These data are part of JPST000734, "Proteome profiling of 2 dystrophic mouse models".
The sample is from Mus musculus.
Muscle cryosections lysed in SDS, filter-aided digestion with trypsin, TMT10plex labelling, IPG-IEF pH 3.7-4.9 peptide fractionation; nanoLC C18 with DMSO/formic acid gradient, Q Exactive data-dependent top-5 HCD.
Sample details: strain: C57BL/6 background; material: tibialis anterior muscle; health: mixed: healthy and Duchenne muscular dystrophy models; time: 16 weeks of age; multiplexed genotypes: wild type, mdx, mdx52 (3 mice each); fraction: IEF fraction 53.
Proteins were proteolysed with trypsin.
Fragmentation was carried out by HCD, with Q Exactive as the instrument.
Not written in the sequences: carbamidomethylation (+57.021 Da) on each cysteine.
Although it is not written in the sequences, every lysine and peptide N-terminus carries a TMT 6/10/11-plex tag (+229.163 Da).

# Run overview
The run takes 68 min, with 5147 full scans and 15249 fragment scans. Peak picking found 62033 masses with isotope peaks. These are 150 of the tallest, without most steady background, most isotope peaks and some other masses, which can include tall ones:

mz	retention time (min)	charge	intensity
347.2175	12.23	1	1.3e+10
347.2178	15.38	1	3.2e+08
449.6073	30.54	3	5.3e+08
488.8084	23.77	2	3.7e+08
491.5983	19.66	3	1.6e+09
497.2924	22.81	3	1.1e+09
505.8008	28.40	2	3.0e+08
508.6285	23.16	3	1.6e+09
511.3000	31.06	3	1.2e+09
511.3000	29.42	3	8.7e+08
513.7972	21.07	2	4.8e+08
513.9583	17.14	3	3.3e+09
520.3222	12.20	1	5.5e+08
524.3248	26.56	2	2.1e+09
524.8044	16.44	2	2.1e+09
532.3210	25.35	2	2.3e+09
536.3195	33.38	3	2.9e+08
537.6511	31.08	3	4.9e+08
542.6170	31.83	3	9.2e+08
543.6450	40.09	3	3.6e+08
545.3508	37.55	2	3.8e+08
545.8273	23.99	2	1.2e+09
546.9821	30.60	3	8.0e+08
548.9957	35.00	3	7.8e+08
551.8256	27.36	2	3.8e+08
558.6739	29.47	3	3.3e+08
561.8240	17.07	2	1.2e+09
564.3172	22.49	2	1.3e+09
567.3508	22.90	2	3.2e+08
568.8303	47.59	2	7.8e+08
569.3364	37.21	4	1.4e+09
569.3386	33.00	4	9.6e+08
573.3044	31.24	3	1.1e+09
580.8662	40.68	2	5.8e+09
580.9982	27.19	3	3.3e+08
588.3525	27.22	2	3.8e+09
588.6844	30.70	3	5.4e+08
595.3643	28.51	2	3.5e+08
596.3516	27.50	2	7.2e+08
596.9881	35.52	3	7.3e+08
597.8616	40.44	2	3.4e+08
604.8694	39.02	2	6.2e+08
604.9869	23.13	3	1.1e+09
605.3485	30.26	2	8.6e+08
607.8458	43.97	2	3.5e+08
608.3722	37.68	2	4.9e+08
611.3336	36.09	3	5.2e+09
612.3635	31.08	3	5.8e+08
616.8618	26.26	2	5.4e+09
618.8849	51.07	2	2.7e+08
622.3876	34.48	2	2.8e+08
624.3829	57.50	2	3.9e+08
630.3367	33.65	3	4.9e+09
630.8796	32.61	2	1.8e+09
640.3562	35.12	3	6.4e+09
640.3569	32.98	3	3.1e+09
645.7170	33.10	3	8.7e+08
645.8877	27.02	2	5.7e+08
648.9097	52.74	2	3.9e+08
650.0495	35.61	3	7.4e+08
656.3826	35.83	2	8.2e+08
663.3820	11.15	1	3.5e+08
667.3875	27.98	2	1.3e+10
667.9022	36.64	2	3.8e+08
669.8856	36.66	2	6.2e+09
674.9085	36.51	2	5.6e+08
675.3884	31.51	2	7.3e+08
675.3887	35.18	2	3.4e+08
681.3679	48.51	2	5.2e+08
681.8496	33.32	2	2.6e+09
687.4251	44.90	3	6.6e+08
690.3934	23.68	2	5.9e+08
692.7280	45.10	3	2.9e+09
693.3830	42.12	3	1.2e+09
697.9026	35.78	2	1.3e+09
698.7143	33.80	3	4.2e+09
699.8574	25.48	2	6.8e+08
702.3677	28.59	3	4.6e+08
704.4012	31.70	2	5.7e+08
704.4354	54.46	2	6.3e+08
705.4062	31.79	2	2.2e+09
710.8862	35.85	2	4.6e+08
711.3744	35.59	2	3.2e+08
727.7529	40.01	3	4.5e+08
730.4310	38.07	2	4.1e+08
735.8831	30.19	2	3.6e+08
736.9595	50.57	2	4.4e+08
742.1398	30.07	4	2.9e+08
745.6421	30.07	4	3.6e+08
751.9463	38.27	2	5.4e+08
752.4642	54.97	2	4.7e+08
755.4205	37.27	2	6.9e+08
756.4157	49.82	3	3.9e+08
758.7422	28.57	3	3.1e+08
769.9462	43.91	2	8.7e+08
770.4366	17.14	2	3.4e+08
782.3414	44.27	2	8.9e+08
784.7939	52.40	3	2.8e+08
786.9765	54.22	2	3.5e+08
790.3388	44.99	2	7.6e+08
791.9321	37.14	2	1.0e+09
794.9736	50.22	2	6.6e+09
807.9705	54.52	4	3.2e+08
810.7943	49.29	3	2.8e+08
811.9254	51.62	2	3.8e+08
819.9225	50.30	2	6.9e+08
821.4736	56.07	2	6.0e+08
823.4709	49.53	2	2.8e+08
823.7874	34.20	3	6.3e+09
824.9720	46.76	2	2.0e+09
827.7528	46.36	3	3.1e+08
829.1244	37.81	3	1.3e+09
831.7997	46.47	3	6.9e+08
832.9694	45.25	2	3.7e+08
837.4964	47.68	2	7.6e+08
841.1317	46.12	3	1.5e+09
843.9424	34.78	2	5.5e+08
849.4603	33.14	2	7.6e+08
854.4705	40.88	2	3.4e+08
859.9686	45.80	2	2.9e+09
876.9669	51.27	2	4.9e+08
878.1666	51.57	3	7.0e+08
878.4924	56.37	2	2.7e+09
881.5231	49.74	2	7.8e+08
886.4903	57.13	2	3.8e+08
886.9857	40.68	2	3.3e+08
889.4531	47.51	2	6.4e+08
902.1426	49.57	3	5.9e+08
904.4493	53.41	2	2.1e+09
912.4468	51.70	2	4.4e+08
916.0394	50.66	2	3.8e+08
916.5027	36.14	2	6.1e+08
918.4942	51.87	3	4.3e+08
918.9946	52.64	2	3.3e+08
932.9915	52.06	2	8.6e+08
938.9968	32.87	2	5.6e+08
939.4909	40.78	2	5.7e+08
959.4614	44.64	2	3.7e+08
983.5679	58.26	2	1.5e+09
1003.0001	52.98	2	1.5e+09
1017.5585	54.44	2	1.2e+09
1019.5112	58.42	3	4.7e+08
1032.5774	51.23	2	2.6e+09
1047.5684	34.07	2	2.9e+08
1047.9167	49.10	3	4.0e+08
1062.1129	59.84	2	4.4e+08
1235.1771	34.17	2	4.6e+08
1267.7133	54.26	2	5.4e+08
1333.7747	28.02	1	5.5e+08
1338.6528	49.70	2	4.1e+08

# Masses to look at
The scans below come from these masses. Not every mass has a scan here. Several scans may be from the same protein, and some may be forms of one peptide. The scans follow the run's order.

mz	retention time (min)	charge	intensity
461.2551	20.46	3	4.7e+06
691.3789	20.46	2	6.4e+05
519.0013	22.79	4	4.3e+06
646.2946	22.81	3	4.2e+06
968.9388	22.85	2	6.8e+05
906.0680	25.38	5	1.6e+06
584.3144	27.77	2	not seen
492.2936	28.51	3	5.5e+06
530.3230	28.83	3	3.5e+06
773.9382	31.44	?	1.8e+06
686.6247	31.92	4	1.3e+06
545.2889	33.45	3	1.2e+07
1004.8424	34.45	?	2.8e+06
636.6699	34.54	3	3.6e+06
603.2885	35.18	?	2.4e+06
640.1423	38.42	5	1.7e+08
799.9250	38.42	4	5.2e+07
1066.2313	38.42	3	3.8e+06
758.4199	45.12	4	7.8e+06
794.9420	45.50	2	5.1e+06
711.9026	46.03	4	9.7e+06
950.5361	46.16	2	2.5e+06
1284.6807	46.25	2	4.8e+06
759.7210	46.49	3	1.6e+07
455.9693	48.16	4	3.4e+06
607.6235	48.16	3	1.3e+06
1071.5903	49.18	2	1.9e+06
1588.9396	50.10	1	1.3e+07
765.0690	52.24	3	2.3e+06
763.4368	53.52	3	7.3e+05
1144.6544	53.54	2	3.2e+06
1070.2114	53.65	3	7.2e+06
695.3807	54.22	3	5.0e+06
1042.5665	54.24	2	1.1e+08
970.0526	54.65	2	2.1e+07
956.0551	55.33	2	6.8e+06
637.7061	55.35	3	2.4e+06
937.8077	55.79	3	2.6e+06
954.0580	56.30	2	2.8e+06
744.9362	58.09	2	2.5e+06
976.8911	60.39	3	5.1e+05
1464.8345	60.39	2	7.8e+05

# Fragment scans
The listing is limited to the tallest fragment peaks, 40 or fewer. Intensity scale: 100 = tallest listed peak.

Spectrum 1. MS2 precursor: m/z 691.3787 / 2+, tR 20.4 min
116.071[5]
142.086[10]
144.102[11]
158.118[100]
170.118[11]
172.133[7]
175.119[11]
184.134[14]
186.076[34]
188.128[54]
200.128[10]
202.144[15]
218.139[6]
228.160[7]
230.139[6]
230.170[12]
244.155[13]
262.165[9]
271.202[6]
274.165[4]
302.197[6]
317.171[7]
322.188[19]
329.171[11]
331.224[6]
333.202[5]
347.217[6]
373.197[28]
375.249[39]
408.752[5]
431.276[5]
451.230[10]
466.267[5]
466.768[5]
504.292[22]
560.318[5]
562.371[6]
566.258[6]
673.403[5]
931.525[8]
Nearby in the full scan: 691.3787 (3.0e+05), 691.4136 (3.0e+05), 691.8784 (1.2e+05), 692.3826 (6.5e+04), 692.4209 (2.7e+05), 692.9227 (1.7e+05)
Peptide matches:
#1 NKDDEFR (confidence 0.90)
Fragment matches: 175.119 [y1 +R], 322.188 [y2 +F], 451.230 [y3 +E], 566.258 [y4 +D], 931.525 [b4], 466.267 [b4^2+], 230.170 [tag ion], 466.768 [b4^2+ iso1]

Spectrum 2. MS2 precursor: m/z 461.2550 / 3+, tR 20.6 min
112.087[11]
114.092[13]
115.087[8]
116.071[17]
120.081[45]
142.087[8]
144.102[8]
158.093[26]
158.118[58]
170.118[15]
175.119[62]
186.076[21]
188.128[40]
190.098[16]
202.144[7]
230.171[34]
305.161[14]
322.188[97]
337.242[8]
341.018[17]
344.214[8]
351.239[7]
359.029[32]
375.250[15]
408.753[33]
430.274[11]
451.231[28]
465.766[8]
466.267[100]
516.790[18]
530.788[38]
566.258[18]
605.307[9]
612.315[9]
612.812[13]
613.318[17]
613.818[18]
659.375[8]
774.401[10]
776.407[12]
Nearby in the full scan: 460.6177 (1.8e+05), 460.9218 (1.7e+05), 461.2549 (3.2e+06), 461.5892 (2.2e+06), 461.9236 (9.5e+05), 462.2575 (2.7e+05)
Same neutral mass as scan 1, at another charge and at about the same time. Recurring here: that scan's b4^2+, y1, y2, y3 and y4.
Peptide matches:
#1 NKDDEFR (confidence 0.99)
Fragment matches: 175.119 [y1 +R], 322.188 [y2 +F], 451.231 [y3 +E], 566.258 [y4 +D], 344.214 [b1 +N], 351.239 [b2^2+ +K], 408.753 [b3^2+ +D], 466.267 [b4^2+ +D], 530.788 [b5^2+ +E], 158.093 [y1-17], 305.161 [y2-17], 112.087 [Imm-R-17], 120.081 [Imm-F], 230.171 [tag ion]

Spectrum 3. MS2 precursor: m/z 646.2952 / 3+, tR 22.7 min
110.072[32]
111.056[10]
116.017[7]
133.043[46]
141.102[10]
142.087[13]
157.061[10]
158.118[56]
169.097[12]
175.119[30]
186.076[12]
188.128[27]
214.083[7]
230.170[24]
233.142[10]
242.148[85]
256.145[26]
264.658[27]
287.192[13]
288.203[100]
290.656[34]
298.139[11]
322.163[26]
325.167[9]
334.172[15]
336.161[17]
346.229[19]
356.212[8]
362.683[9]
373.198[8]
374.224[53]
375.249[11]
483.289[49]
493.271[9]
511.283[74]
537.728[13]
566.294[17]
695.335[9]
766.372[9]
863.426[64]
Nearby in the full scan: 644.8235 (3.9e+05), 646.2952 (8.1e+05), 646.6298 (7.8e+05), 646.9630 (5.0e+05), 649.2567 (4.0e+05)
Peptide matches:
#1 GSHCSGSGDPAEYN[Deamidated]LR (confidence 0.98)
Fragment matches: 175.119 [y1 +R], 288.203 [y2 +L], 566.294 [y4 +YN[Deamidated]], 695.335 [y5 +E], 766.372 [y6 +A], 863.426 [y7 +P], 287.192 [b1 +G], 374.224 [b2 +S], 511.283 [b3 +H], 256.145 [b3^2+], 336.161 [b4^2+ +C], 537.728 [b9^2+], 356.212 [b2-18], 493.271 [b3-18], 346.229 [a2], 483.289 [a3], 141.102 [int. PA-28], 169.097 [int. PA], 298.139 [int. PAE], 110.072 [Imm-H], 133.043 [Imm-C(cam)], 230.170 [tag ion]

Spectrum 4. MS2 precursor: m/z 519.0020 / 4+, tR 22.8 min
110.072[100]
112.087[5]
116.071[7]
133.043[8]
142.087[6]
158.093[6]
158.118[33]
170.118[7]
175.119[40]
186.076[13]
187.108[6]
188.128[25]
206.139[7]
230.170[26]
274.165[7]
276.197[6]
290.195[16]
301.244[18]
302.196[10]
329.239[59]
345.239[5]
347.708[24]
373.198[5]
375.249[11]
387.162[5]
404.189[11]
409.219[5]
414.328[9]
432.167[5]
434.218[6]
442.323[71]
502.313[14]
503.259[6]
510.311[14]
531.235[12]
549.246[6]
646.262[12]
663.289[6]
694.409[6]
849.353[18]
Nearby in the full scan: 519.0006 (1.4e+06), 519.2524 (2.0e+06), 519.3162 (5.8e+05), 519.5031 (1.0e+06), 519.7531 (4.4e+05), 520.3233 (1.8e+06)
Peptide matches:
#1 VIHDVCRN[Deamidated]GECVNDR (confidence 0.98)
Fragment matches: 175.119 [y1 +R], 404.189 [y3 +ND], 503.259 [y4 +V], 663.289 [y5 +C], 849.353 [y7 +GE], 329.239 [b1 +V], 442.323 [b2 +I], 290.195 [b3^2+ +H], 694.409 [b4 +D], 347.708 [b4^2+], 158.093 [y1-17], 387.162 [y3-17], 646.262 [y5-17], 301.244 [a1], 414.328 [a2], 432.167 [int. CRN[Deamidated]], 531.235 [int. DVCR], 110.072 [Imm-H], 112.087 [Imm-R-17], 133.043 [Imm-C(cam)], 230.170 [tag ion]

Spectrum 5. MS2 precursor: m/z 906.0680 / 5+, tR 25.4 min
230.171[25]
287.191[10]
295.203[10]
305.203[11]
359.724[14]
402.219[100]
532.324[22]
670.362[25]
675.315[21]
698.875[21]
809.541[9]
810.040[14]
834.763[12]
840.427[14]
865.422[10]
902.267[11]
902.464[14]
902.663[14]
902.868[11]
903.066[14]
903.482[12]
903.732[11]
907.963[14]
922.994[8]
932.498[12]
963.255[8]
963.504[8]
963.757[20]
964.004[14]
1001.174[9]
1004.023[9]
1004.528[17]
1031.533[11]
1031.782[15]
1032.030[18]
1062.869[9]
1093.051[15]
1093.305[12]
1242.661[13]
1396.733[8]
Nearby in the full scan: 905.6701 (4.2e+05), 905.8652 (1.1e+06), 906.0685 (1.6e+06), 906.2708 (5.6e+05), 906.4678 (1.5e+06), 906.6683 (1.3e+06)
Peptide matches:
#1 FVIEEVPGELMQEDLATDDVMLLDTWDQVFVWVGK with an M+1 precursor (confidence 0.30)
#2 GRGLRPGRSQLVHGCSQDSDELNPGGLGSAGGVGSPEPPTSPR with an M+1 precursor (confidence 0.20)
#3 LITSDVLEEMLNVHDHYQNMKHAISADKSMPDR with an M+1 precursor (confidence 0.10)
#4 something else (confidence 0.40)
Different peptides fit this precursor.
Fragment matches under the best match: 359.724 [y4^2+], 532.324 [y7^2+ +VFV], 902.267 [p-18^5+], 902.464 [p-17^5+], 230.171 [tag ion], 902.663 [p-17^5+ iso1], 902.868 [p-17^5+ iso2], 903.066 [p-17^5+ iso3]

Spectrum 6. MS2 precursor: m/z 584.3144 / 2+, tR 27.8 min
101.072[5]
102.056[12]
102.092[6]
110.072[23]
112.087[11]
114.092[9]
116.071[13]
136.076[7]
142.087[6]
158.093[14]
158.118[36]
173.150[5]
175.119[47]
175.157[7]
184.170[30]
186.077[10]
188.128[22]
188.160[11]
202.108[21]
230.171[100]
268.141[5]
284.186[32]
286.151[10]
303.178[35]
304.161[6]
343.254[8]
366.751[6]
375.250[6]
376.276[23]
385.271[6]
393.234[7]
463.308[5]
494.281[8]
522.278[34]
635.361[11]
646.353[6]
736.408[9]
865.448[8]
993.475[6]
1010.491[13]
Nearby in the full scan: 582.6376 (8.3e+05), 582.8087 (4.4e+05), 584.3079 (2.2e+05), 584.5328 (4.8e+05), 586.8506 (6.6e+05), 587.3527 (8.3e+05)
Peptide matches:
#1 YEITEQR (confidence 0.99)
Fragment matches: 175.119 [y1 +R], 303.178 [y2 +Q], 646.353 [y5 +ITE], 393.234 [b1 +Y], 522.278 [b2 +E], 635.361 [b3 +I], 736.408 [b4 +T], 865.448 [b5 +E], 158.093 [y1-17], 286.151 [y2-17], 494.281 [a2], 101.072 [Imm-Q], 102.056 [Imm-E], 112.087 [Imm-R-17], 136.076 [Imm-Y], 230.171 [tag ion]

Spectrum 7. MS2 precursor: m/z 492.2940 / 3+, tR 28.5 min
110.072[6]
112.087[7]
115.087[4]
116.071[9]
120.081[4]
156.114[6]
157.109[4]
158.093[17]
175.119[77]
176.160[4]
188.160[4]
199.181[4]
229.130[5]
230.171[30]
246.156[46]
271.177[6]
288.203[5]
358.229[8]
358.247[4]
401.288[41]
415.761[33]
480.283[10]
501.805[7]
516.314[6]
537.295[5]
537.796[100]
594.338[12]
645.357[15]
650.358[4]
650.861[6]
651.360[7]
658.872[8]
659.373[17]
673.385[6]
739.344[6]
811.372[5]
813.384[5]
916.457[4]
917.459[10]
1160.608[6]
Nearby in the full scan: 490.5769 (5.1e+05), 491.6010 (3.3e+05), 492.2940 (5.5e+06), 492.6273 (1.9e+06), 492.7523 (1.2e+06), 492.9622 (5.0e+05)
Peptide matches:
#1 QKDEDLLR (confidence 0.99)
Fragment matches: 175.119 [y1 +R], 288.203 [y2 +L], 401.288 [y3 +L], 516.314 [y4 +D], 645.357 [y5 +E], 358.229 [b1 +Q], 358.247 [b2^2+ +K], 415.761 [b3^2+ +D], 480.283 [b4^2+ +E], 537.796 [b5^2+ +D], 594.338 [b6^2+ +L], 157.109 [y1-18], 158.093 [y1-17], 271.177 [y2-17], 112.087 [Imm-R-17], 230.171 [tag ion]

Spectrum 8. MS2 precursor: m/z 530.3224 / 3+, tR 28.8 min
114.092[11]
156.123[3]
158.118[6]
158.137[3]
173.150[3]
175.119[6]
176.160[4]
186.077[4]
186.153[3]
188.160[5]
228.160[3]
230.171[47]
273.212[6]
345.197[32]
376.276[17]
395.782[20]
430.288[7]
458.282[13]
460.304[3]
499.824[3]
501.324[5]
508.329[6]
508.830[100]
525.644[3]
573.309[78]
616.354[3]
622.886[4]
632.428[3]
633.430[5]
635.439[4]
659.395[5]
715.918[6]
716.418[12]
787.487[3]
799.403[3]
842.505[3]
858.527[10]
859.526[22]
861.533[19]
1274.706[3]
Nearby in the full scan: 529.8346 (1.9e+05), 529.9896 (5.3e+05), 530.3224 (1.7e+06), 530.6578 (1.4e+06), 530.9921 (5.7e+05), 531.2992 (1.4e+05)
Peptide matches:
#1 DIDPEGKK (confidence 0.99)
Fragment matches: 376.276 [y1 +K], 395.782 [y3^2+ +GK], 460.304 [y4^2+ +E], 508.830 [y5^2+ +P], 622.886 [y7^2+ +ID], 345.197 [b1 +D], 458.282 [b2 +I], 573.309 [b3 +D], 799.403 [b5 +PE], 499.824 [y5-18^2+], 430.288 [a2], 230.171 [tag ion]

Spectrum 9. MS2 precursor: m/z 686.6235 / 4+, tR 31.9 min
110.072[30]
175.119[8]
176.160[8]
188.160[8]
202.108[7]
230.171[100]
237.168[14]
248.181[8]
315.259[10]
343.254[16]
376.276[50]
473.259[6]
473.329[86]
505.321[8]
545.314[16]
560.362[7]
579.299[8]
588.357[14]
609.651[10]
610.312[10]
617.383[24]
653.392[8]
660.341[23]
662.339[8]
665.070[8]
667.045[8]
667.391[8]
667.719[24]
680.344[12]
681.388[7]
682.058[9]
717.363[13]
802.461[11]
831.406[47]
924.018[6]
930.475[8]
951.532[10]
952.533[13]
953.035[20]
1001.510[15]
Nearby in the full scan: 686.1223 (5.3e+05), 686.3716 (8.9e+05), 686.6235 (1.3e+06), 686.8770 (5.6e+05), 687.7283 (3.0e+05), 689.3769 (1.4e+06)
Peptide matches:
#1 LSDDGNVAHKN[Deamidated]SELGQGSPK with an M+2 precursor (confidence 0.80)
#2 something else (confidence 0.20)
Fragment matches: 376.276 [y1 +K], 473.329 [y2 +P], 237.168 [y2^2+], 560.362 [y3 +S], 617.383 [y4 +G], 802.461 [y6 +GQ], 343.254 [b1 +L], 545.314 [b3 +SD], 660.341 [b4 +D], 717.363 [b5 +G], 831.406 [b6 +N], 930.475 [b7 +V], 1001.510 [b8 +A], 609.651 [b13^3+], 315.259 [a1], 681.388 [int. AHKN[Deamidated]], 110.072 [Imm-H], 230.171 [tag ion]

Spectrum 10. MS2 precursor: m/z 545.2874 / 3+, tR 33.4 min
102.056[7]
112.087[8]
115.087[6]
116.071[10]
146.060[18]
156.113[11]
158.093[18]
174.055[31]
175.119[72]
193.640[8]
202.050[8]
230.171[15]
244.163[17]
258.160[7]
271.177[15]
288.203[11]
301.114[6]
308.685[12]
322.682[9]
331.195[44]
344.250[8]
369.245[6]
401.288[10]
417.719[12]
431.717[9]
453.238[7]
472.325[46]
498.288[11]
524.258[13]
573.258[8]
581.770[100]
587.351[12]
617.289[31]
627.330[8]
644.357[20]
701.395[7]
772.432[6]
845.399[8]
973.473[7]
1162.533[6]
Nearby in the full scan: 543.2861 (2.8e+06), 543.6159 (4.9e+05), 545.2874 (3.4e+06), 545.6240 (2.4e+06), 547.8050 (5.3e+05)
Peptide matches:
#1 REEW[Dioxidation]ANDALLR (confidence 0.90)
Fragment matches: 175.119 [y1 +R], 288.203 [y2 +L], 401.288 [y3 +L], 472.325 [y4 +A], 587.351 [y5 +D], 701.395 [y6 +N], 772.432 [y7 +A], 193.640 [b1^2+ +R], 258.160 [b2^2+ +E], 644.357 [b3 +E], 322.682 [b3^2+], 431.717 [b4^2+ +W[Dioxidation]], 524.258 [b6^2+ +AN], 1162.533 [b7 +D], 581.770 [b7^2+], 617.289 [b8^2+ +A], 158.093 [y1-17], 271.177 [y2-17], 973.473 [y8-17], 498.288 [b2-17], 627.330 [b3-17], 845.399 [b4-17], 573.258 [b7-17^2+], 301.114 [int. AND], 102.056 [Imm-E], 112.087 [Imm-R-17], 230.171 [tag ion]

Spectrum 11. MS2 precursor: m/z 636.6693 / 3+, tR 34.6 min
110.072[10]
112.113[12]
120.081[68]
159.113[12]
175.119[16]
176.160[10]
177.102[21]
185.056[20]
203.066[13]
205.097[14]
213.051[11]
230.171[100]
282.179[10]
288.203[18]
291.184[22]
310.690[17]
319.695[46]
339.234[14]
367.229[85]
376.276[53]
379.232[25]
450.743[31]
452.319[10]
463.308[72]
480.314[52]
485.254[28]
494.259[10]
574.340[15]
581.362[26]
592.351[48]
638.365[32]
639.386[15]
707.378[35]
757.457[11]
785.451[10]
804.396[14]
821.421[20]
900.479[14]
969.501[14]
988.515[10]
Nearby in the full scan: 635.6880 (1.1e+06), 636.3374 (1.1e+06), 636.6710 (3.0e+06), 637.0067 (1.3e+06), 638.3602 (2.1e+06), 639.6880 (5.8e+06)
Peptide matches:
#1 HITGFDSVDDESK (confidence 0.90)
Fragment matches: 376.276 [y1 +K], 463.308 [y2 +S], 592.351 [y3 +E], 707.378 [y4 +D], 367.229 [b1 +H], 480.314 [b2 +I], 581.362 [b3 +T], 291.184 [b3^2+], 319.695 [b4^2+ +G], 785.451 [b5 +F], 900.479 [b6 +D], 450.743 [b6^2+], 494.259 [b7^2+ +S], 574.340 [y3-18], 804.396 [y5-18], 282.179 [b3-18^2+], 310.690 [b4-18^2+], 969.501 [b7-18], 485.254 [b7-18^2+], 339.234 [a1], 452.319 [a2], 757.457 [a5], 177.102 [int. GF-28], 185.056 [int. DS-18], 203.066 [int. DS], 205.097 [int. GF], 110.072 [Imm-H], 120.081 [Imm-F], 230.171 [tag ion]

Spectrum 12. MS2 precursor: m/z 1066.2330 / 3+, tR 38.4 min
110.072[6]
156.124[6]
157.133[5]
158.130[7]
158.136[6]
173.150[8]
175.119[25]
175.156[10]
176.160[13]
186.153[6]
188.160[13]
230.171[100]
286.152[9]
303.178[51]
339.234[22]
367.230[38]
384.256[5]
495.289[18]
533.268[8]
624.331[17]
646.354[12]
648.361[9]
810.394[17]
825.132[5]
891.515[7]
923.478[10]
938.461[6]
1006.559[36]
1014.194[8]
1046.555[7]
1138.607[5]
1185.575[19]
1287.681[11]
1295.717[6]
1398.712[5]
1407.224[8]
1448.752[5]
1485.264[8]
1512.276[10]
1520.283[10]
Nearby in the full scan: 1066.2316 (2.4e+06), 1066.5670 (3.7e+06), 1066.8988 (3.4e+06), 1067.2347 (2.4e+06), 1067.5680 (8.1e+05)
Compared with scan 6, the neutral mass is about 2029.06 Da heavier. Shared peaks include scan 6's y1, y2 and y5.
Peptide matches:
#1 HQEGEIFDTEKEKYEITEQR (confidence 0.99)
Fragment matches: 175.119 [y1 +R], 303.178 [y2 +Q], 533.268 [y4 +TE], 646.354 [y5 +I], 938.461 [y7 +YE], 1295.717 [y8 +K], 648.361 [y8^2+], 891.515 [y10^2+ +KE], 1006.559 [y12^2+ +TE], 367.230 [b1 +H], 495.289 [b2 +Q], 624.331 [b3 +E], 810.394 [b5 +GE], 923.478 [b6 +I], 1185.575 [b8 +FD], 286.152 [y2-17], 1407.224 [y19-17^2+], 339.234 [a1], 110.072 [Imm-H], 230.171 [tag ion]

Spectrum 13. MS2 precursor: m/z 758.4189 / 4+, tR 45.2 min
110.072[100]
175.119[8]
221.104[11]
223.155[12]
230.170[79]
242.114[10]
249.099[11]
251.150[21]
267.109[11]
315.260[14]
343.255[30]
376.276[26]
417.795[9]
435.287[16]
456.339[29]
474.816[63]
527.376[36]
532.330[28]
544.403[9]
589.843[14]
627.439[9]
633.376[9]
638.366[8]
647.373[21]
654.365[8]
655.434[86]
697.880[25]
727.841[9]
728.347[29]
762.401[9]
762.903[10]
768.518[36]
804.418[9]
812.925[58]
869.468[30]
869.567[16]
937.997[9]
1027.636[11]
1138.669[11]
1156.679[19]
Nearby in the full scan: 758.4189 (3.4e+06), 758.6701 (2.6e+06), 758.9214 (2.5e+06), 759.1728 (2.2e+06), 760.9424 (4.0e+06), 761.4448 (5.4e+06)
Peptide matches:
#1 ILAQITGTEHLTESEN[Deamidated]DNTKK (confidence 0.95)
Fragment matches: 376.276 [y1 +K], 417.795 [y3^2+ +TK], 474.816 [y4^2+ +N], 532.330 [y5^2+ +D], 589.843 [y6^2+ +N[Deamidated]], 654.365 [y7^2+ +E], 697.880 [y8^2+ +S], 762.401 [y9^2+ +E], 812.925 [y10^2+ +T], 869.468 [y11^2+ +L], 937.997 [y12^2+ +H], 343.255 [b1 +I], 456.339 [b2 +L], 527.376 [b3 +A], 655.434 [b4 +Q], 768.518 [b5 +I], 869.567 [b6 +T], 1027.636 [b8 +GT], 1156.679 [b9 +E], 647.373 [b10^2+ +H], 804.418 [y10-17^2+], 1138.669 [b9-18], 638.366 [b10-18^2+], 315.260 [a1], 627.439 [a4], 223.155 [int. HL-28], 249.099 [int. EH-18], 251.150 [int. HL], 267.109 [int. EH], 110.072 [Imm-H], 230.170 [tag ion], 762.903 [y9^2+ iso1]

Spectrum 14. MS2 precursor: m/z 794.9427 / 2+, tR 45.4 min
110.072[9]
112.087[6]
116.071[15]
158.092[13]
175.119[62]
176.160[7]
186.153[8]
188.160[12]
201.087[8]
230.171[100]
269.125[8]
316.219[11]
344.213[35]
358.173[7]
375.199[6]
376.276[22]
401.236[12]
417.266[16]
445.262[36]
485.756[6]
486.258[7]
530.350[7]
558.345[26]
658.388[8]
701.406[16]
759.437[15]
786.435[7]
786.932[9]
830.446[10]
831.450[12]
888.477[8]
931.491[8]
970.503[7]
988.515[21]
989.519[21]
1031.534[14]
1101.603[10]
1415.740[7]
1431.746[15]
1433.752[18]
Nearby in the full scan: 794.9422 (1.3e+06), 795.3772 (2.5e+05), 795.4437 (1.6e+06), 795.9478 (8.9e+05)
Peptide matches:
#1 NTIE[Methyl]ETGILAER (confidence 0.90)
Fragment matches: 175.119 [y1 +R], 375.199 [y3 +AE], 658.388 [y6 +GIL], 759.437 [y7 +T], 888.477 [y8 +E], 1031.534 [y9 +E[Methyl]], 344.213 [b1 +N], 445.262 [b2 +T], 558.345 [b3 +I], 701.406 [b4 +E[Methyl]], 830.446 [b5 +E], 931.491 [b6 +T], 988.515 [b7 +G], 1101.603 [b8 +I], 158.092 [y1-17], 358.173 [y3-17], 970.503 [b7-18], 316.219 [a1], 417.266 [a2], 530.350 [a3], 786.435 [p-17^2+], 201.087 [int. AE], 112.087 [Imm-R-17], 230.171 [tag ion], 786.932 [p-17^2+ iso1], 989.519 [b7 iso1]

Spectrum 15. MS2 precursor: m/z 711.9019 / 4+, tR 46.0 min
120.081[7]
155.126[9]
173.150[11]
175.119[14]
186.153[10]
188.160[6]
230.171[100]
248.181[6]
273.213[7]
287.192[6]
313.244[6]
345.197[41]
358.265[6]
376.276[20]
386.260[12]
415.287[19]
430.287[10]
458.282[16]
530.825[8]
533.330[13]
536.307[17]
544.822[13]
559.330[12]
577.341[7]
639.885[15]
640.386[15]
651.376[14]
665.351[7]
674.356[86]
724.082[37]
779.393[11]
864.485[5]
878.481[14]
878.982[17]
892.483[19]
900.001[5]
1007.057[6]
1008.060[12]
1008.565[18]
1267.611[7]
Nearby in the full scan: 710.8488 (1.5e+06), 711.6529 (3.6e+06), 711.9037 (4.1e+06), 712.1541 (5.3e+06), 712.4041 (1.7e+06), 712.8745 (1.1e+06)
Peptide matches:
#1 DITN[Deamidated]GKPFFKDINECK with an M+1 precursor (confidence 0.90)
Fragment matches: 376.276 [y1 +K], 536.307 [y2 +C], 665.351 [y3 +E], 779.393 [y4 +N], 892.483 [y5 +I], 878.481 [y10^2+], 724.082 [y12^3+ +GK], 345.197 [b1 +D], 458.282 [b2 +I], 559.330 [b3 +T], 674.356 [b4 +N[Deamidated]], 544.822 [b6^2+ +GK], 651.376 [b11^3+], 358.265 [y1-18], 430.287 [a2], 415.287 [int. GK], 864.485 [int. PFFKD], 120.081 [Imm-F], 230.171 [tag ion], 878.982 [y10^2+ iso1]

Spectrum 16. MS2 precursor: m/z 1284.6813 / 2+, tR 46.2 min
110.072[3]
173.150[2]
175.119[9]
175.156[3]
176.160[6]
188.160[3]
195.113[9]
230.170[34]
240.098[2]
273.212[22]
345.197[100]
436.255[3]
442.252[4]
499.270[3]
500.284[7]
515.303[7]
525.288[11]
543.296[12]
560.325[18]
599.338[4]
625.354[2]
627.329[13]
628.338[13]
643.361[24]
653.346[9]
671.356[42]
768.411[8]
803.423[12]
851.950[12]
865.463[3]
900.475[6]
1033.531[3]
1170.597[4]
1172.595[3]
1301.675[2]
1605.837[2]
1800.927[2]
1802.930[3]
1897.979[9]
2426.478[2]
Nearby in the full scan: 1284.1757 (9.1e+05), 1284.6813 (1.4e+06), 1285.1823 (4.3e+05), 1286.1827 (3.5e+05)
Peptide matches:
#1 DPTQPPPPPLQHYLEQPVER with an M+1 precursor (confidence 0.99)
Fragment matches: 175.119 [y1 +R], 500.284 [y4 +PVE], 628.338 [y5 +Q], 1033.531 [y8 +YLE], 1170.597 [y9 +H], 1605.837 [y13], 803.423 [y13^2+], 851.950 [y14^2+ +P], 900.475 [y15^2+ +P], 345.197 [b1 +D], 442.252 [b2 +P], 543.296 [b3 +T], 671.356 [b4 +Q], 768.411 [b5 +P], 865.463 [b6 +P], 525.288 [b3-18], 653.346 [b4-18], 515.303 [a3], 643.361 [a4], 195.113 [int. PP], 436.255 [int. PPLQ], 110.072 [Imm-H], 230.170 [tag ion]

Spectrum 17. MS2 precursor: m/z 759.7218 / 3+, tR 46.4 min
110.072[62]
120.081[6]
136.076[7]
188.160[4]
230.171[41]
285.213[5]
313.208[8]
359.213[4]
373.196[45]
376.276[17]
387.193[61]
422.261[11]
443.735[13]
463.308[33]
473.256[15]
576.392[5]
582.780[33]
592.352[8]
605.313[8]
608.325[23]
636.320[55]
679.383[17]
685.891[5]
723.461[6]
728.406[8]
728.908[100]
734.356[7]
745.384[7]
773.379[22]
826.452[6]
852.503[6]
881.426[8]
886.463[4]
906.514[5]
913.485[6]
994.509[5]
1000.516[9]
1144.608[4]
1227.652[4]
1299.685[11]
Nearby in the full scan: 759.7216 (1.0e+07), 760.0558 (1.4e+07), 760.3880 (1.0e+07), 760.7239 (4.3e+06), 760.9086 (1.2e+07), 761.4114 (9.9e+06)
Peptide matches:
#1 ENYHIYDISSFSESK (confidence 0.99)
Fragment matches: 376.276 [y1 +K], 463.308 [y2 +S], 592.352 [y3 +E], 679.383 [y4 +S], 826.452 [y5 +F], 913.485 [y6 +S], 1000.516 [y7 +S], 359.213 [b1 +E], 473.256 [b2 +N], 636.320 [b3 +Y], 773.379 [b4 +H], 387.193 [b4^2+], 886.463 [b5 +I], 443.735 [b5^2+], 582.780 [b7^2+ +YD], 608.325 [a3], 745.384 [a4], 110.072 [Imm-H], 120.081 [Imm-F], 136.076 [Imm-Y], 230.171 [tag ion]

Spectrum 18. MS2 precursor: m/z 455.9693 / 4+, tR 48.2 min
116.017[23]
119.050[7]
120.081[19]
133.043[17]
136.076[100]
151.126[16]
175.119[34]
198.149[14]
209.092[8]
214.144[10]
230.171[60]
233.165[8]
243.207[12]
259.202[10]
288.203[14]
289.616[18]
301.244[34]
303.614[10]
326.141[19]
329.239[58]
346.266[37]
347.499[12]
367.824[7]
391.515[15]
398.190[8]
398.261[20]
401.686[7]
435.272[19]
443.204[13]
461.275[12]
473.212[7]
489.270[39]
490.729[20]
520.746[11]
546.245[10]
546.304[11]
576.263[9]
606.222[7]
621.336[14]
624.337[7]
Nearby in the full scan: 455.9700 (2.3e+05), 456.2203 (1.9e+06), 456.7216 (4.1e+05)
Peptide matches:
#1 VCYEGQPVGEFIR with a calcium ion in place of two protons (+37.947 Da); the site is not settled (confidence 0.90)
Fragment matches: 175.119 [y1 +R], 288.203 [y2 +I], 435.272 [y3 +F], 520.746 [y9^2+], 329.239 [b1 +V], 489.270 [b2 +C], 576.263 [y10-18^2+], 301.244 [a1], 461.275 [a2], 624.337 [a3], 120.081 [Imm-F], 133.043 [Imm-C(cam)], 136.076 [Imm-Y], 230.171 [tag ion]

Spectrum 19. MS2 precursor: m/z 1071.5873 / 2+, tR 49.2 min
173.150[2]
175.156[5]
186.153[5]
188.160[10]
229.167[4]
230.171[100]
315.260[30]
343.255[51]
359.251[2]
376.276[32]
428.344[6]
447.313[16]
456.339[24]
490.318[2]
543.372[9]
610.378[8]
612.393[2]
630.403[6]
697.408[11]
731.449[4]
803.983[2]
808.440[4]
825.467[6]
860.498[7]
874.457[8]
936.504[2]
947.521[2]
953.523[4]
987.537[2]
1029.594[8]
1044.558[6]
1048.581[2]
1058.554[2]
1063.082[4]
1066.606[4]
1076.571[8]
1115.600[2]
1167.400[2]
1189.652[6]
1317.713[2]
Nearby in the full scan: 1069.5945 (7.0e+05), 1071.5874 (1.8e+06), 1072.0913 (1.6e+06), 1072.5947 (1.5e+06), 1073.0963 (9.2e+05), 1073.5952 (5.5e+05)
Peptide matches:
#1 LISSTESELQQSYAK (confidence 0.99)
Fragment matches: 376.276 [y1 +K], 447.313 [y2 +A], 610.378 [y3 +Y], 697.408 [y4 +S], 825.467 [y5 +Q], 953.523 [y6 +Q], 1066.606 [y7 +L], 343.255 [b1 +L], 456.339 [b2 +I], 543.372 [b3 +S], 630.403 [b4 +S], 731.449 [b5 +T], 860.498 [b6 +E], 947.521 [b7 +S], 1076.571 [b8 +E], 1189.652 [b9 +L], 1317.713 [b10 +Q], 359.251 [y1-17], 808.440 [y5-17], 936.504 [y6-17], 612.393 [b4-18], 1058.554 [b8-18], 315.260 [a1], 428.344 [a2], 1048.581 [a8], 1063.082 [p-17^2+], 230.171 [tag ion]

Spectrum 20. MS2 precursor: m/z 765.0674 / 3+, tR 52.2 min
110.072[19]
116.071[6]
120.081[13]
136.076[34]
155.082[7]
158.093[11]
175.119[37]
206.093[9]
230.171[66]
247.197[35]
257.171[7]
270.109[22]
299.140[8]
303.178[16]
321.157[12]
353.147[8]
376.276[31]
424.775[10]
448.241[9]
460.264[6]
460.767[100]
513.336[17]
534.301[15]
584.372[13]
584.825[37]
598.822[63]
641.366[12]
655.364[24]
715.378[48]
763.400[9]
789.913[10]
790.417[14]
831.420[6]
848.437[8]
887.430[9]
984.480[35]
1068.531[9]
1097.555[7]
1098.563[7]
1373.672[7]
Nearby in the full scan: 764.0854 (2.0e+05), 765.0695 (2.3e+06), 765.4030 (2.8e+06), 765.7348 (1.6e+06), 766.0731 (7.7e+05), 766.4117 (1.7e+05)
Peptide matches:
#1 W[Dioxidation]KDFELPGDTLYYR (confidence 0.90)
Fragment matches: 175.119 [y1 +R], 715.378 [y5], 887.430 [y7 +GD], 984.480 [y8 +P], 1097.555 [y9 +L], 1373.672 [y11 +FE], 448.241 [b1 +W[Dioxidation]], 460.767 [b3^2+ +KD], 534.301 [b4^2+ +F], 598.822 [b5^2+ +E], 655.364 [b6^2+ +L], 789.913 [b9^2+ +PGD], 158.093 [y1-17], 321.157 [y2-17], 155.082 [int. PG], 270.109 [int. PGD], 120.081 [Imm-F], 136.076 [Imm-Y], 230.171 [tag ion], 790.417 [b9^2+ iso1], 1098.563 [y9 iso1]

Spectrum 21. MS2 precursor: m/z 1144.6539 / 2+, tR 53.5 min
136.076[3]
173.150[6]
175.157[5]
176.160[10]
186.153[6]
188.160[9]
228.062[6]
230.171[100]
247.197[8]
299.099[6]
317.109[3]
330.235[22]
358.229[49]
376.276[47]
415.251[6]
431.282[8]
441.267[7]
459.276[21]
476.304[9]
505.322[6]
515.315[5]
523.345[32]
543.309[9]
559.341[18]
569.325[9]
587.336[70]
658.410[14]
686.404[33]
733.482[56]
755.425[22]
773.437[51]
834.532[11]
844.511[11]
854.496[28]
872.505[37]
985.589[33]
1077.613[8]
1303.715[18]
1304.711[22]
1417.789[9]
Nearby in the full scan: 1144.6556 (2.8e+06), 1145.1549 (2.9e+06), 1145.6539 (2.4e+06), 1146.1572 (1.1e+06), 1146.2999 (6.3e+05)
Peptide matches:
#1 QTQVSVLPEGGETPLFK (confidence 0.99)
Fragment matches: 376.276 [y1 +K], 523.345 [y2 +F], 733.482 [y4 +PL], 834.532 [y5 +T], 1077.613 [y8 +GGE], 1303.715 [y10 +PE], 358.229 [b1 +Q], 459.276 [b2 +T], 587.336 [b3 +Q], 686.404 [b4 +V], 773.437 [b5 +S], 872.505 [b6 +V], 985.589 [b7 +L], 441.267 [b2-18], 569.325 [b3-18], 755.425 [b5-18], 854.496 [b6-18], 330.235 [a1], 431.282 [a2], 559.341 [a3], 658.410 [a4], 844.511 [a6], 230.171 [tag ion], 1304.711 [y10 iso1]

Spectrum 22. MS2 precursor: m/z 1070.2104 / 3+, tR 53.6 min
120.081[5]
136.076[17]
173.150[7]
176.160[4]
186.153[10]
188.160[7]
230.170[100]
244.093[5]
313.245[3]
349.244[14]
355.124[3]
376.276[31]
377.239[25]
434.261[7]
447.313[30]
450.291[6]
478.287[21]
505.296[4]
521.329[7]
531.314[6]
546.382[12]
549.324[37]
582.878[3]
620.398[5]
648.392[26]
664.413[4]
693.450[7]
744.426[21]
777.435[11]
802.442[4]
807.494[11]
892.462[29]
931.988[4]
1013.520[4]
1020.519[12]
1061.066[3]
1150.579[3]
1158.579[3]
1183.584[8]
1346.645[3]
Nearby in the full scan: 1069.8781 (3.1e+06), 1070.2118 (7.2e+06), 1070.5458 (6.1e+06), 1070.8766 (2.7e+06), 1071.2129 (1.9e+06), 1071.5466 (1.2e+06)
Peptide matches:
#1 FTAVEDQYYCVDCYKNFVAK with an M+1 precursor (confidence 0.99)
Fragment matches: 376.276 [y1 +K], 447.313 [y2 +A], 546.382 [y3 +V], 693.450 [y4 +F], 807.494 [y5 +N], 582.878 [y6^2+ +K], 664.413 [y7^2+ +Y], 744.426 [y8^2+ +C], 1158.579 [y14^2+], 377.239 [b1 +F], 478.287 [b2 +T], 549.324 [b3 +A], 648.392 [b4 +V], 777.435 [b5 +E], 892.462 [b6 +D], 1020.519 [b7 +Q], 1183.584 [b8 +Y], 1346.645 [b9 +Y], 531.314 [b3-18], 349.244 [a1], 450.291 [a2], 521.329 [a3], 620.398 [a4], 244.093 [int. DQ], 120.081 [Imm-F], 136.076 [Imm-Y], 230.170 [tag ion]

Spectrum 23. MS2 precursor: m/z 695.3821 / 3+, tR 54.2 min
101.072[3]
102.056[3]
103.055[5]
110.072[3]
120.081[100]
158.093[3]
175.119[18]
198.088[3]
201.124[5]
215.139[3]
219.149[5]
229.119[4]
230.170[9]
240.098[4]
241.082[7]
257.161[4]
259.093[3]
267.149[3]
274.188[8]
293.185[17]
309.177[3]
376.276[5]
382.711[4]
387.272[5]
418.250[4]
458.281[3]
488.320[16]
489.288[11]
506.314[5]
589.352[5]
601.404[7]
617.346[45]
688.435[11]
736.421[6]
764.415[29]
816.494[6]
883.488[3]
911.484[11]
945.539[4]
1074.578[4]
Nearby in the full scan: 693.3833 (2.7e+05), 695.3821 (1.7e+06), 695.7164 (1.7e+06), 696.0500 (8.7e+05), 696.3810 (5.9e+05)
Peptide matches:
#1 TSAQFFVEEQSITIVR (confidence 0.99)
Fragment matches: 175.119 [y1 +R], 274.188 [y2 +V], 387.272 [y3 +I], 488.320 [y4 +T], 601.404 [y5 +I], 688.435 [y6 +S], 816.494 [y7 +Q], 945.539 [y8 +E], 1074.578 [y9 +E], 418.250 [b2 +TS], 489.288 [b3 +A], 617.346 [b4 +Q], 764.415 [b5 +F], 911.484 [b6 +F], 158.093 [y1-17], 257.161 [y2-17], 589.352 [a4], 736.421 [a5], 883.488 [a6], 201.124 [int. SI], 215.139 [int. IT], 229.119 [int. VE], 241.082 [int. EE-18], 259.093 [int. EE], 101.072 [Imm-Q], 102.056 [Imm-E], 120.081 [Imm-F], 230.170 [tag ion]

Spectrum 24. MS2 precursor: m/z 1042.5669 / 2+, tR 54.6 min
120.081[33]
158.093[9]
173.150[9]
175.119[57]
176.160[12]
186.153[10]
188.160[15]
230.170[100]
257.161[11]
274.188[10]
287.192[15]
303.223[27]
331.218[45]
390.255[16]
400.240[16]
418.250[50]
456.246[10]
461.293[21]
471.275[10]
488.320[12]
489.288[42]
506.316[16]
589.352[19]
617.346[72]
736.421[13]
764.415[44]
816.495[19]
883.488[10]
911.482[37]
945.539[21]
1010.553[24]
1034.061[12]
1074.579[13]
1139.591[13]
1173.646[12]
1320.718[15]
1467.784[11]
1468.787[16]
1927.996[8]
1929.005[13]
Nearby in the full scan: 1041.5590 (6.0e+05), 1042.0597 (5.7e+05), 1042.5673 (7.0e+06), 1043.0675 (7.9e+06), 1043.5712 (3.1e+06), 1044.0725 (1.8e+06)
Same neutral mass as scan 23, in a different charge state and at about the same time. Shared peaks include that scan's b5, b6, y1, y2, y4, y7, y8 and y9.
Peptide matches:
#1 TSAQFFVEEQSITIVR (confidence 0.99)
Fragment matches: 175.119 [y1 +R], 274.188 [y2 +V], 488.320 [y4 +TI], 816.495 [y7 +QSI], 945.539 [y8 +E], 1074.579 [y9 +E], 1173.646 [y10 +V], 1320.718 [y11 +F], 1467.784 [y12 +F], 331.218 [b1 +T], 418.250 [b2 +S], 489.288 [b3 +A], 617.346 [b4 +Q], 764.415 [b5 +F], 911.482 [b6 +F], 1010.553 [b7 +V], 1139.591 [b8 +E], 158.093 [y1-17], 257.161 [y2-17], 400.240 [b2-18], 471.275 [b3-18], 303.223 [a1], 390.255 [a2], 461.293 [a3], 589.352 [a4], 736.421 [a5], 883.488 [a6], 1034.061 [p-17^2+], 120.081 [Imm-F], 230.170 [tag ion], 1468.787 [y12 iso1]

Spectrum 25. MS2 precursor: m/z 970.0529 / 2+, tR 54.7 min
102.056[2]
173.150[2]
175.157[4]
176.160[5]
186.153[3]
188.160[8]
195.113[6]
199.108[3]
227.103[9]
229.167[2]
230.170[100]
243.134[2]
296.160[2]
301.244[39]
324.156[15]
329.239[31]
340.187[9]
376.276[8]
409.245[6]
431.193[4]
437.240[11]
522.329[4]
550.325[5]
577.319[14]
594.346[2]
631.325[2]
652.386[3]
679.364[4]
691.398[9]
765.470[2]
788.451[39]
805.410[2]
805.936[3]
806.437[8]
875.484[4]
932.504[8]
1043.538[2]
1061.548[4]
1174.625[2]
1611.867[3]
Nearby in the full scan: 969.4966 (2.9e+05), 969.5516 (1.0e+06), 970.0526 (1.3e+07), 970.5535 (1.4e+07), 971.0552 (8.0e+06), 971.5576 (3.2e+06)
Peptide matches:
#1 VPPELLEGSPPW[Dioxidation]K (confidence 0.90)
Fragment matches: 376.276 [y1 +K], 594.346 [y2 +W[Dioxidation]], 691.398 [y3 +P], 788.451 [y4 +P], 875.484 [y5 +S], 932.504 [y6 +G], 1061.548 [y7 +E], 1174.625 [y8 +L], 805.936 [y12^2+], 329.239 [b1 +V], 652.386 [b4 +PPE], 765.470 [b5 +L], 577.319 [y2-17], 1043.538 [y7-18], 301.244 [a1], 195.113 [int. PP], 199.108 [int. PE-28], 227.103 [int. PE], 243.134 [int. EL], 324.156 [int. PPE], 340.187 [int. PEL], 437.240 [int. PPEL], 550.325 [int. PPELL], 679.364 [int. PPELLE], 102.056 [Imm-E], 230.170 [tag ion]

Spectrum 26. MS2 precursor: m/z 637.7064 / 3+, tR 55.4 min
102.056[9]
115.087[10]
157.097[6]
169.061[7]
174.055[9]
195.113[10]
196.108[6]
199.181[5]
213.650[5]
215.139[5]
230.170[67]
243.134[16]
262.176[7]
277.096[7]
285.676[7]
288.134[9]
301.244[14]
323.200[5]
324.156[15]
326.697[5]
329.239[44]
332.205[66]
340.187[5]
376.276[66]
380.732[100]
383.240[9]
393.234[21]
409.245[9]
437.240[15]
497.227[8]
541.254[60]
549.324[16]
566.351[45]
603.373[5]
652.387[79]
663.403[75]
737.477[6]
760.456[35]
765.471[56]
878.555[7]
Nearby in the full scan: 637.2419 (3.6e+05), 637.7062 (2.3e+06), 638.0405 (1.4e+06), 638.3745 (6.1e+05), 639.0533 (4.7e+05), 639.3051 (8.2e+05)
Against scan 25, the neutral mass is about 27.99 Da lighter. The peaks in common include scan 25's b1, b4, b5 and y1. Moved by the same mass: scan 25's y2 to 566.351, y3 to 663.403, y4 to 760.456.
Peptide matches:
#1 VPPELLEGSPPW[Trp->Kynurenin]K (confidence 0.90)
Fragment matches: 376.276 [y1 +K], 566.351 [y2 +W[Trp->Kynurenin]], 663.403 [y3 +P], 332.205 [y3^2+], 760.456 [y4 +P], 380.732 [y4^2+], 329.239 [b1 +V], 652.387 [b4 +PPE], 765.471 [b5 +L], 878.555 [b6 +L], 549.324 [y2-17], 301.244 [a1], 737.477 [a5], 195.113 [int. PP], 215.139 [int. EL-28], 243.134 [int. EL], 288.134 [int. PW[Trp->Kynurenin]], 324.156 [int. PPE], 340.187 [int. PEL], 437.240 [int. PPEL], 102.056 [Imm-E], 230.170 [tag ion]

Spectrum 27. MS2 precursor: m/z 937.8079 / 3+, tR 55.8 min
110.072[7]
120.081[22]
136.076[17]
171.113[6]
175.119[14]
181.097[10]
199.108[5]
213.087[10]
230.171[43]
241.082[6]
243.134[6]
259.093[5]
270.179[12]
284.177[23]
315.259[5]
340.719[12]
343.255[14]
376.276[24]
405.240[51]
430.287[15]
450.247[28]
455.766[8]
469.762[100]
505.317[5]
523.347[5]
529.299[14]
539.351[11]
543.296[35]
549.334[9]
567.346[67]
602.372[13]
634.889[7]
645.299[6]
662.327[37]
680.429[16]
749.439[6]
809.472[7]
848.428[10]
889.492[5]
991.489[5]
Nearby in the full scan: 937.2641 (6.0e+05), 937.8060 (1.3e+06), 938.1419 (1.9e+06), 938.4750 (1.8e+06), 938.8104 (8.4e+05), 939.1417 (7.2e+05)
Peptide matches:
#1 LSHIEEFISSSPTYE[Methyl]SVPDFQR (confidence 0.90)
Fragment matches: 175.119 [y1 +R], 450.247 [y3 +FQ], 662.327 [y5 +PD], 848.428 [y7 +SV], 991.489 [y8 +E[Methyl]], 343.255 [b1 +L], 430.287 [b2 +S], 567.346 [b3 +H], 284.177 [b3^2+], 680.429 [b4 +I], 340.719 [b4^2+], 809.472 [b5 +E], 405.240 [b5^2+], 469.762 [b6^2+ +E], 543.296 [b7^2+ +F], 645.299 [y5-17], 549.334 [b3-18], 315.259 [a1], 539.351 [a3], 171.113 [int. PT-28], 181.097 [int. PT-18], 199.108 [int. PT], 213.087 [int. PD], 241.082 [int. EE-18], 243.134 [int. IE], 259.093 [int. EE], 110.072 [Imm-H], 120.081 [Imm-F], 136.076 [Imm-Y], 230.171 [tag ion]

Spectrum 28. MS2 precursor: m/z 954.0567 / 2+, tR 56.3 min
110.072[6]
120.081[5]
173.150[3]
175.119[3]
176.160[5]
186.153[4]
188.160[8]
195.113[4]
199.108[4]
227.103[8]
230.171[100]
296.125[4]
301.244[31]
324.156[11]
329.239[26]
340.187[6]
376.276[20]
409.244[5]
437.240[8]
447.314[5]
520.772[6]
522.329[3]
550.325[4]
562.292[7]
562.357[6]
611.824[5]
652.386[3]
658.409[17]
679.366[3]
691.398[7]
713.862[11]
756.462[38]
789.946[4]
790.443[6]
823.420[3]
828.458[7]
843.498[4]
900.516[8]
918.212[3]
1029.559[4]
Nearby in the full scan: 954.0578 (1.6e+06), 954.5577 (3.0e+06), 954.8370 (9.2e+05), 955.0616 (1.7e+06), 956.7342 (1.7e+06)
Against scan 26, the neutral mass is about 4.00 Da lighter. Recurring here: that scan's b1, b4 and y1. Shifted by that mass: that scan's y2 to 562.357, y4 to 756.462.
Peptide matches:
#1 VPPELLEGSPPWK (confidence 0.99)
Fragment matches: 376.276 [y1 +K], 562.357 [y2 +W], 756.462 [y4 +PP], 843.498 [y5 +S], 900.516 [y6 +G], 1029.559 [y7 +E], 789.946 [y12^2+], 329.239 [b1 +V], 652.386 [b4 +PPE], 301.244 [a1], 324.156 [int. PPE], 340.187 [int. PEL], 437.240 [int. PPEL], 550.325 [int. PPELL], 679.366 [int. PPELLE], 230.171 [tag ion], 790.443 [y12^2+ iso1]

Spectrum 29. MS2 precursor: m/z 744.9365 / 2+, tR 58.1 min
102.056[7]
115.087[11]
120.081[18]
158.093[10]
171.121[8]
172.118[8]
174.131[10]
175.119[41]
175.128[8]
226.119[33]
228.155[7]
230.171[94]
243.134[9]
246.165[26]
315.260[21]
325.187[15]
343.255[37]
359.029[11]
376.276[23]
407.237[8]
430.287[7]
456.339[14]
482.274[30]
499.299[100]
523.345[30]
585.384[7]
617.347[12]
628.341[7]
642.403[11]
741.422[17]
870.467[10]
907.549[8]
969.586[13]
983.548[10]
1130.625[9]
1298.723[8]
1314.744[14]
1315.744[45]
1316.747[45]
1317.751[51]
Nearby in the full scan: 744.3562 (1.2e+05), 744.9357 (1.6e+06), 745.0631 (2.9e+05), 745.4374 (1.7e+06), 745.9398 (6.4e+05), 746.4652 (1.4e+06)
Peptide matches: no confident match

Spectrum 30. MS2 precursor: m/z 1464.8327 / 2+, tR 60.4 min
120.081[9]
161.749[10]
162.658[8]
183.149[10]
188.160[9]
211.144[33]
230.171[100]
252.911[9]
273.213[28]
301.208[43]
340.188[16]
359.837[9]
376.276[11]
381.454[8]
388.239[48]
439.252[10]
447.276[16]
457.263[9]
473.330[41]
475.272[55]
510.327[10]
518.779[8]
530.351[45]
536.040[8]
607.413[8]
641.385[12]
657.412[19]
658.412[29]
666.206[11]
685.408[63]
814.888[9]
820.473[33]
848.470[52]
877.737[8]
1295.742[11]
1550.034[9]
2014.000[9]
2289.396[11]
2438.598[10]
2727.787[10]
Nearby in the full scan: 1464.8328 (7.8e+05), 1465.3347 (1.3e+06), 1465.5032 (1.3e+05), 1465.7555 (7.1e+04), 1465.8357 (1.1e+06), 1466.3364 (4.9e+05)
Peptide matches:
#1 ASSPLYPLEVSFLPEAGLAVQGPK (confidence 0.90)
Fragment matches: 376.276 [y1 +K], 473.330 [y2 +P], 530.351 [y3 +G], 658.412 [y4 +Q], 1295.742 [y11], 301.208 [b1 +A], 388.239 [b2 +S], 475.272 [b3 +S], 685.408 [b5 +PL], 848.470 [b6 +Y], 641.385 [y4-17], 457.263 [b3-18], 273.213 [a1], 447.276 [a3], 657.412 [a5], 820.473 [a6], 183.149 [int. PL-28], 211.144 [int. PL], 340.188 [int. PLE], 120.081 [Imm-F], 230.171 [tag ion]

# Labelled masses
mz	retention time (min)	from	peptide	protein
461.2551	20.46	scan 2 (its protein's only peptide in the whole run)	NKDDEFR	Alg11 (rests on one peptide)
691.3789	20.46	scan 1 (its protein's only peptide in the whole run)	NKDDEFR	Alg11 (rests on one peptide)
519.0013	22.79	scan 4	VIHDVCRN[Deamidated]GECVNDR	Fbn1
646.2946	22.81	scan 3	GSHCSGSGDPAEYN[Deamidated]LR	Lmna
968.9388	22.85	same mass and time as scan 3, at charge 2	GSHCSGSGDPAEYN[Deamidated]LR	Lmna
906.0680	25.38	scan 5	FVIEEVPGELMQEDLATDDVMLLDTWDQVFVWVGK with an M+1 precursor (only a guess)	Gsn, if the peptide is right
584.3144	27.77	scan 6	YEITEQR	Rpl6
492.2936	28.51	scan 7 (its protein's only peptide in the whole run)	QKDEDLLR	Golgb1 (rests on one peptide)
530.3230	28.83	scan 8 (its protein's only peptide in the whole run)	DIDPEGKK	Polr2h (rests on one peptide)
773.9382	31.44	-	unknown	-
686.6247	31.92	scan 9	LSDDGNVAHKN[Deamidated]SELGQGSPK with an M+2 precursor (uncertain)	Map4, if the peptide is right
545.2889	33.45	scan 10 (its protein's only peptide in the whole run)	REEW[Dioxidation]ANDALLR	Art3 (rests on one peptide)
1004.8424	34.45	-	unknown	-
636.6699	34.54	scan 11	HITGFDSVDDESK	Ampd1
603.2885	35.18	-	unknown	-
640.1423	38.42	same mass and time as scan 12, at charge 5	HQEGEIFDTEKEKYEITEQR	Rpl6
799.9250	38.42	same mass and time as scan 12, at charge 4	HQEGEIFDTEKEKYEITEQR	Rpl6
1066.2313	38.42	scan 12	HQEGEIFDTEKEKYEITEQR	Rpl6
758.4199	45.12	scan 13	ILAQITGTEHLTESEN[Deamidated]DNTKK	Pdlim5
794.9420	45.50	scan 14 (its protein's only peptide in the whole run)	NTIE[Methyl]ETGILAER	Lamc1 (rests on one peptide)
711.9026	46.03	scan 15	DITN[Deamidated]GKPFFKDINECK with an M+1 precursor	Fbn1
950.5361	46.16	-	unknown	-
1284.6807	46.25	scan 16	DPTQPPPPPLQHYLEQPVER with an M+1 precursor	Obscn
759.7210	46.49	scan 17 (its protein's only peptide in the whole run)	ENYHIYDISSFSESK	Plcd4 (rests on one peptide)
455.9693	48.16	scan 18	VCYEGQPVGEFIR with a calcium ion in place of two protons (+37.947 Da) (unlocalised)	Gpd1
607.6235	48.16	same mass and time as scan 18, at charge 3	VCYEGQPVGEFIR, carrying a calcium ion in place of two protons (+37.947 Da) at an undetermined site	Gpd1
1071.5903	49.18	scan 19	LISSTESELQQSYAK	Zzef1
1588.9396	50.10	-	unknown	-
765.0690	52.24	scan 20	W[Dioxidation]KDFELPGDTLYYR	Zzef1
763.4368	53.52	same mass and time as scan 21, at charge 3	QTQVSVLPEGGETPLFK	Gsn
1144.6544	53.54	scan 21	QTQVSVLPEGGETPLFK	Gsn
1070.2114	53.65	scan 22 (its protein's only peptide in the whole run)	FTAVEDQYYCVDCYKNFVAK with an M+1 precursor	Fhl1 (rests on one peptide)
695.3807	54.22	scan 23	TSAQFFVEEQSITIVR	Obscn
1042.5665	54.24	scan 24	TSAQFFVEEQSITIVR	Obscn
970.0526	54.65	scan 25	VPPELLEGSPPW[Dioxidation]K	Map4
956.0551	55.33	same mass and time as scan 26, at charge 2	VPPELLEGSPPW[Trp->Kynurenin]K	Map4
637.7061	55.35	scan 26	VPPELLEGSPPW[Trp->Kynurenin]K	Map4
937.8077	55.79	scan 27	LSHIEEFISSSPTYE[Methyl]SVPDFQR	Ampd1
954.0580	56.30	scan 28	VPPELLEGSPPWK	Map4
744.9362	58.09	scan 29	unknown	-
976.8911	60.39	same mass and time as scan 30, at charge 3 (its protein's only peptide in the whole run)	ASSPLYPLEVSFLPEAGLAVQGPK	Naca (rests on one peptide)
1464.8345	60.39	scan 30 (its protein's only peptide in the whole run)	ASSPLYPLEVSFLPEAGLAVQGPK	Naca (rests on one peptide)

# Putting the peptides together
- Scans 4 and 15: 2 peptides of Fibrillin-1 (Fbn1, Q61554). These scans cover residues 1020-1035 and 2410-2424 of its 2873 residues.
- Scans 6 and 12: 2 peptides of Large ribosomal subunit protein eL6 (Rpl6, P47911). These scans cover residues 235-254 of its 296 residues.
- Scans 11 and 27: 2 peptides of AMP deaminase 1 (Ampd1, Q3V1D3). These scans cover residues 94-115 and 503-515 of its 745 residues.
- Scans 16, 23 and 24: 2 peptides of Obscurin (Obscn, A2AAJ9). These scans cover residues 2800-2815 and 6765-6784 of its 8886 residues.
- Scans 19 and 20: 2 peptides of Zinc finger ZZ-type and EF-hand domain-containing protein 1 (Zzef1, Q5SSH7). These scans cover residues 2530-2544 and 2728-2741 of its 2924 residues.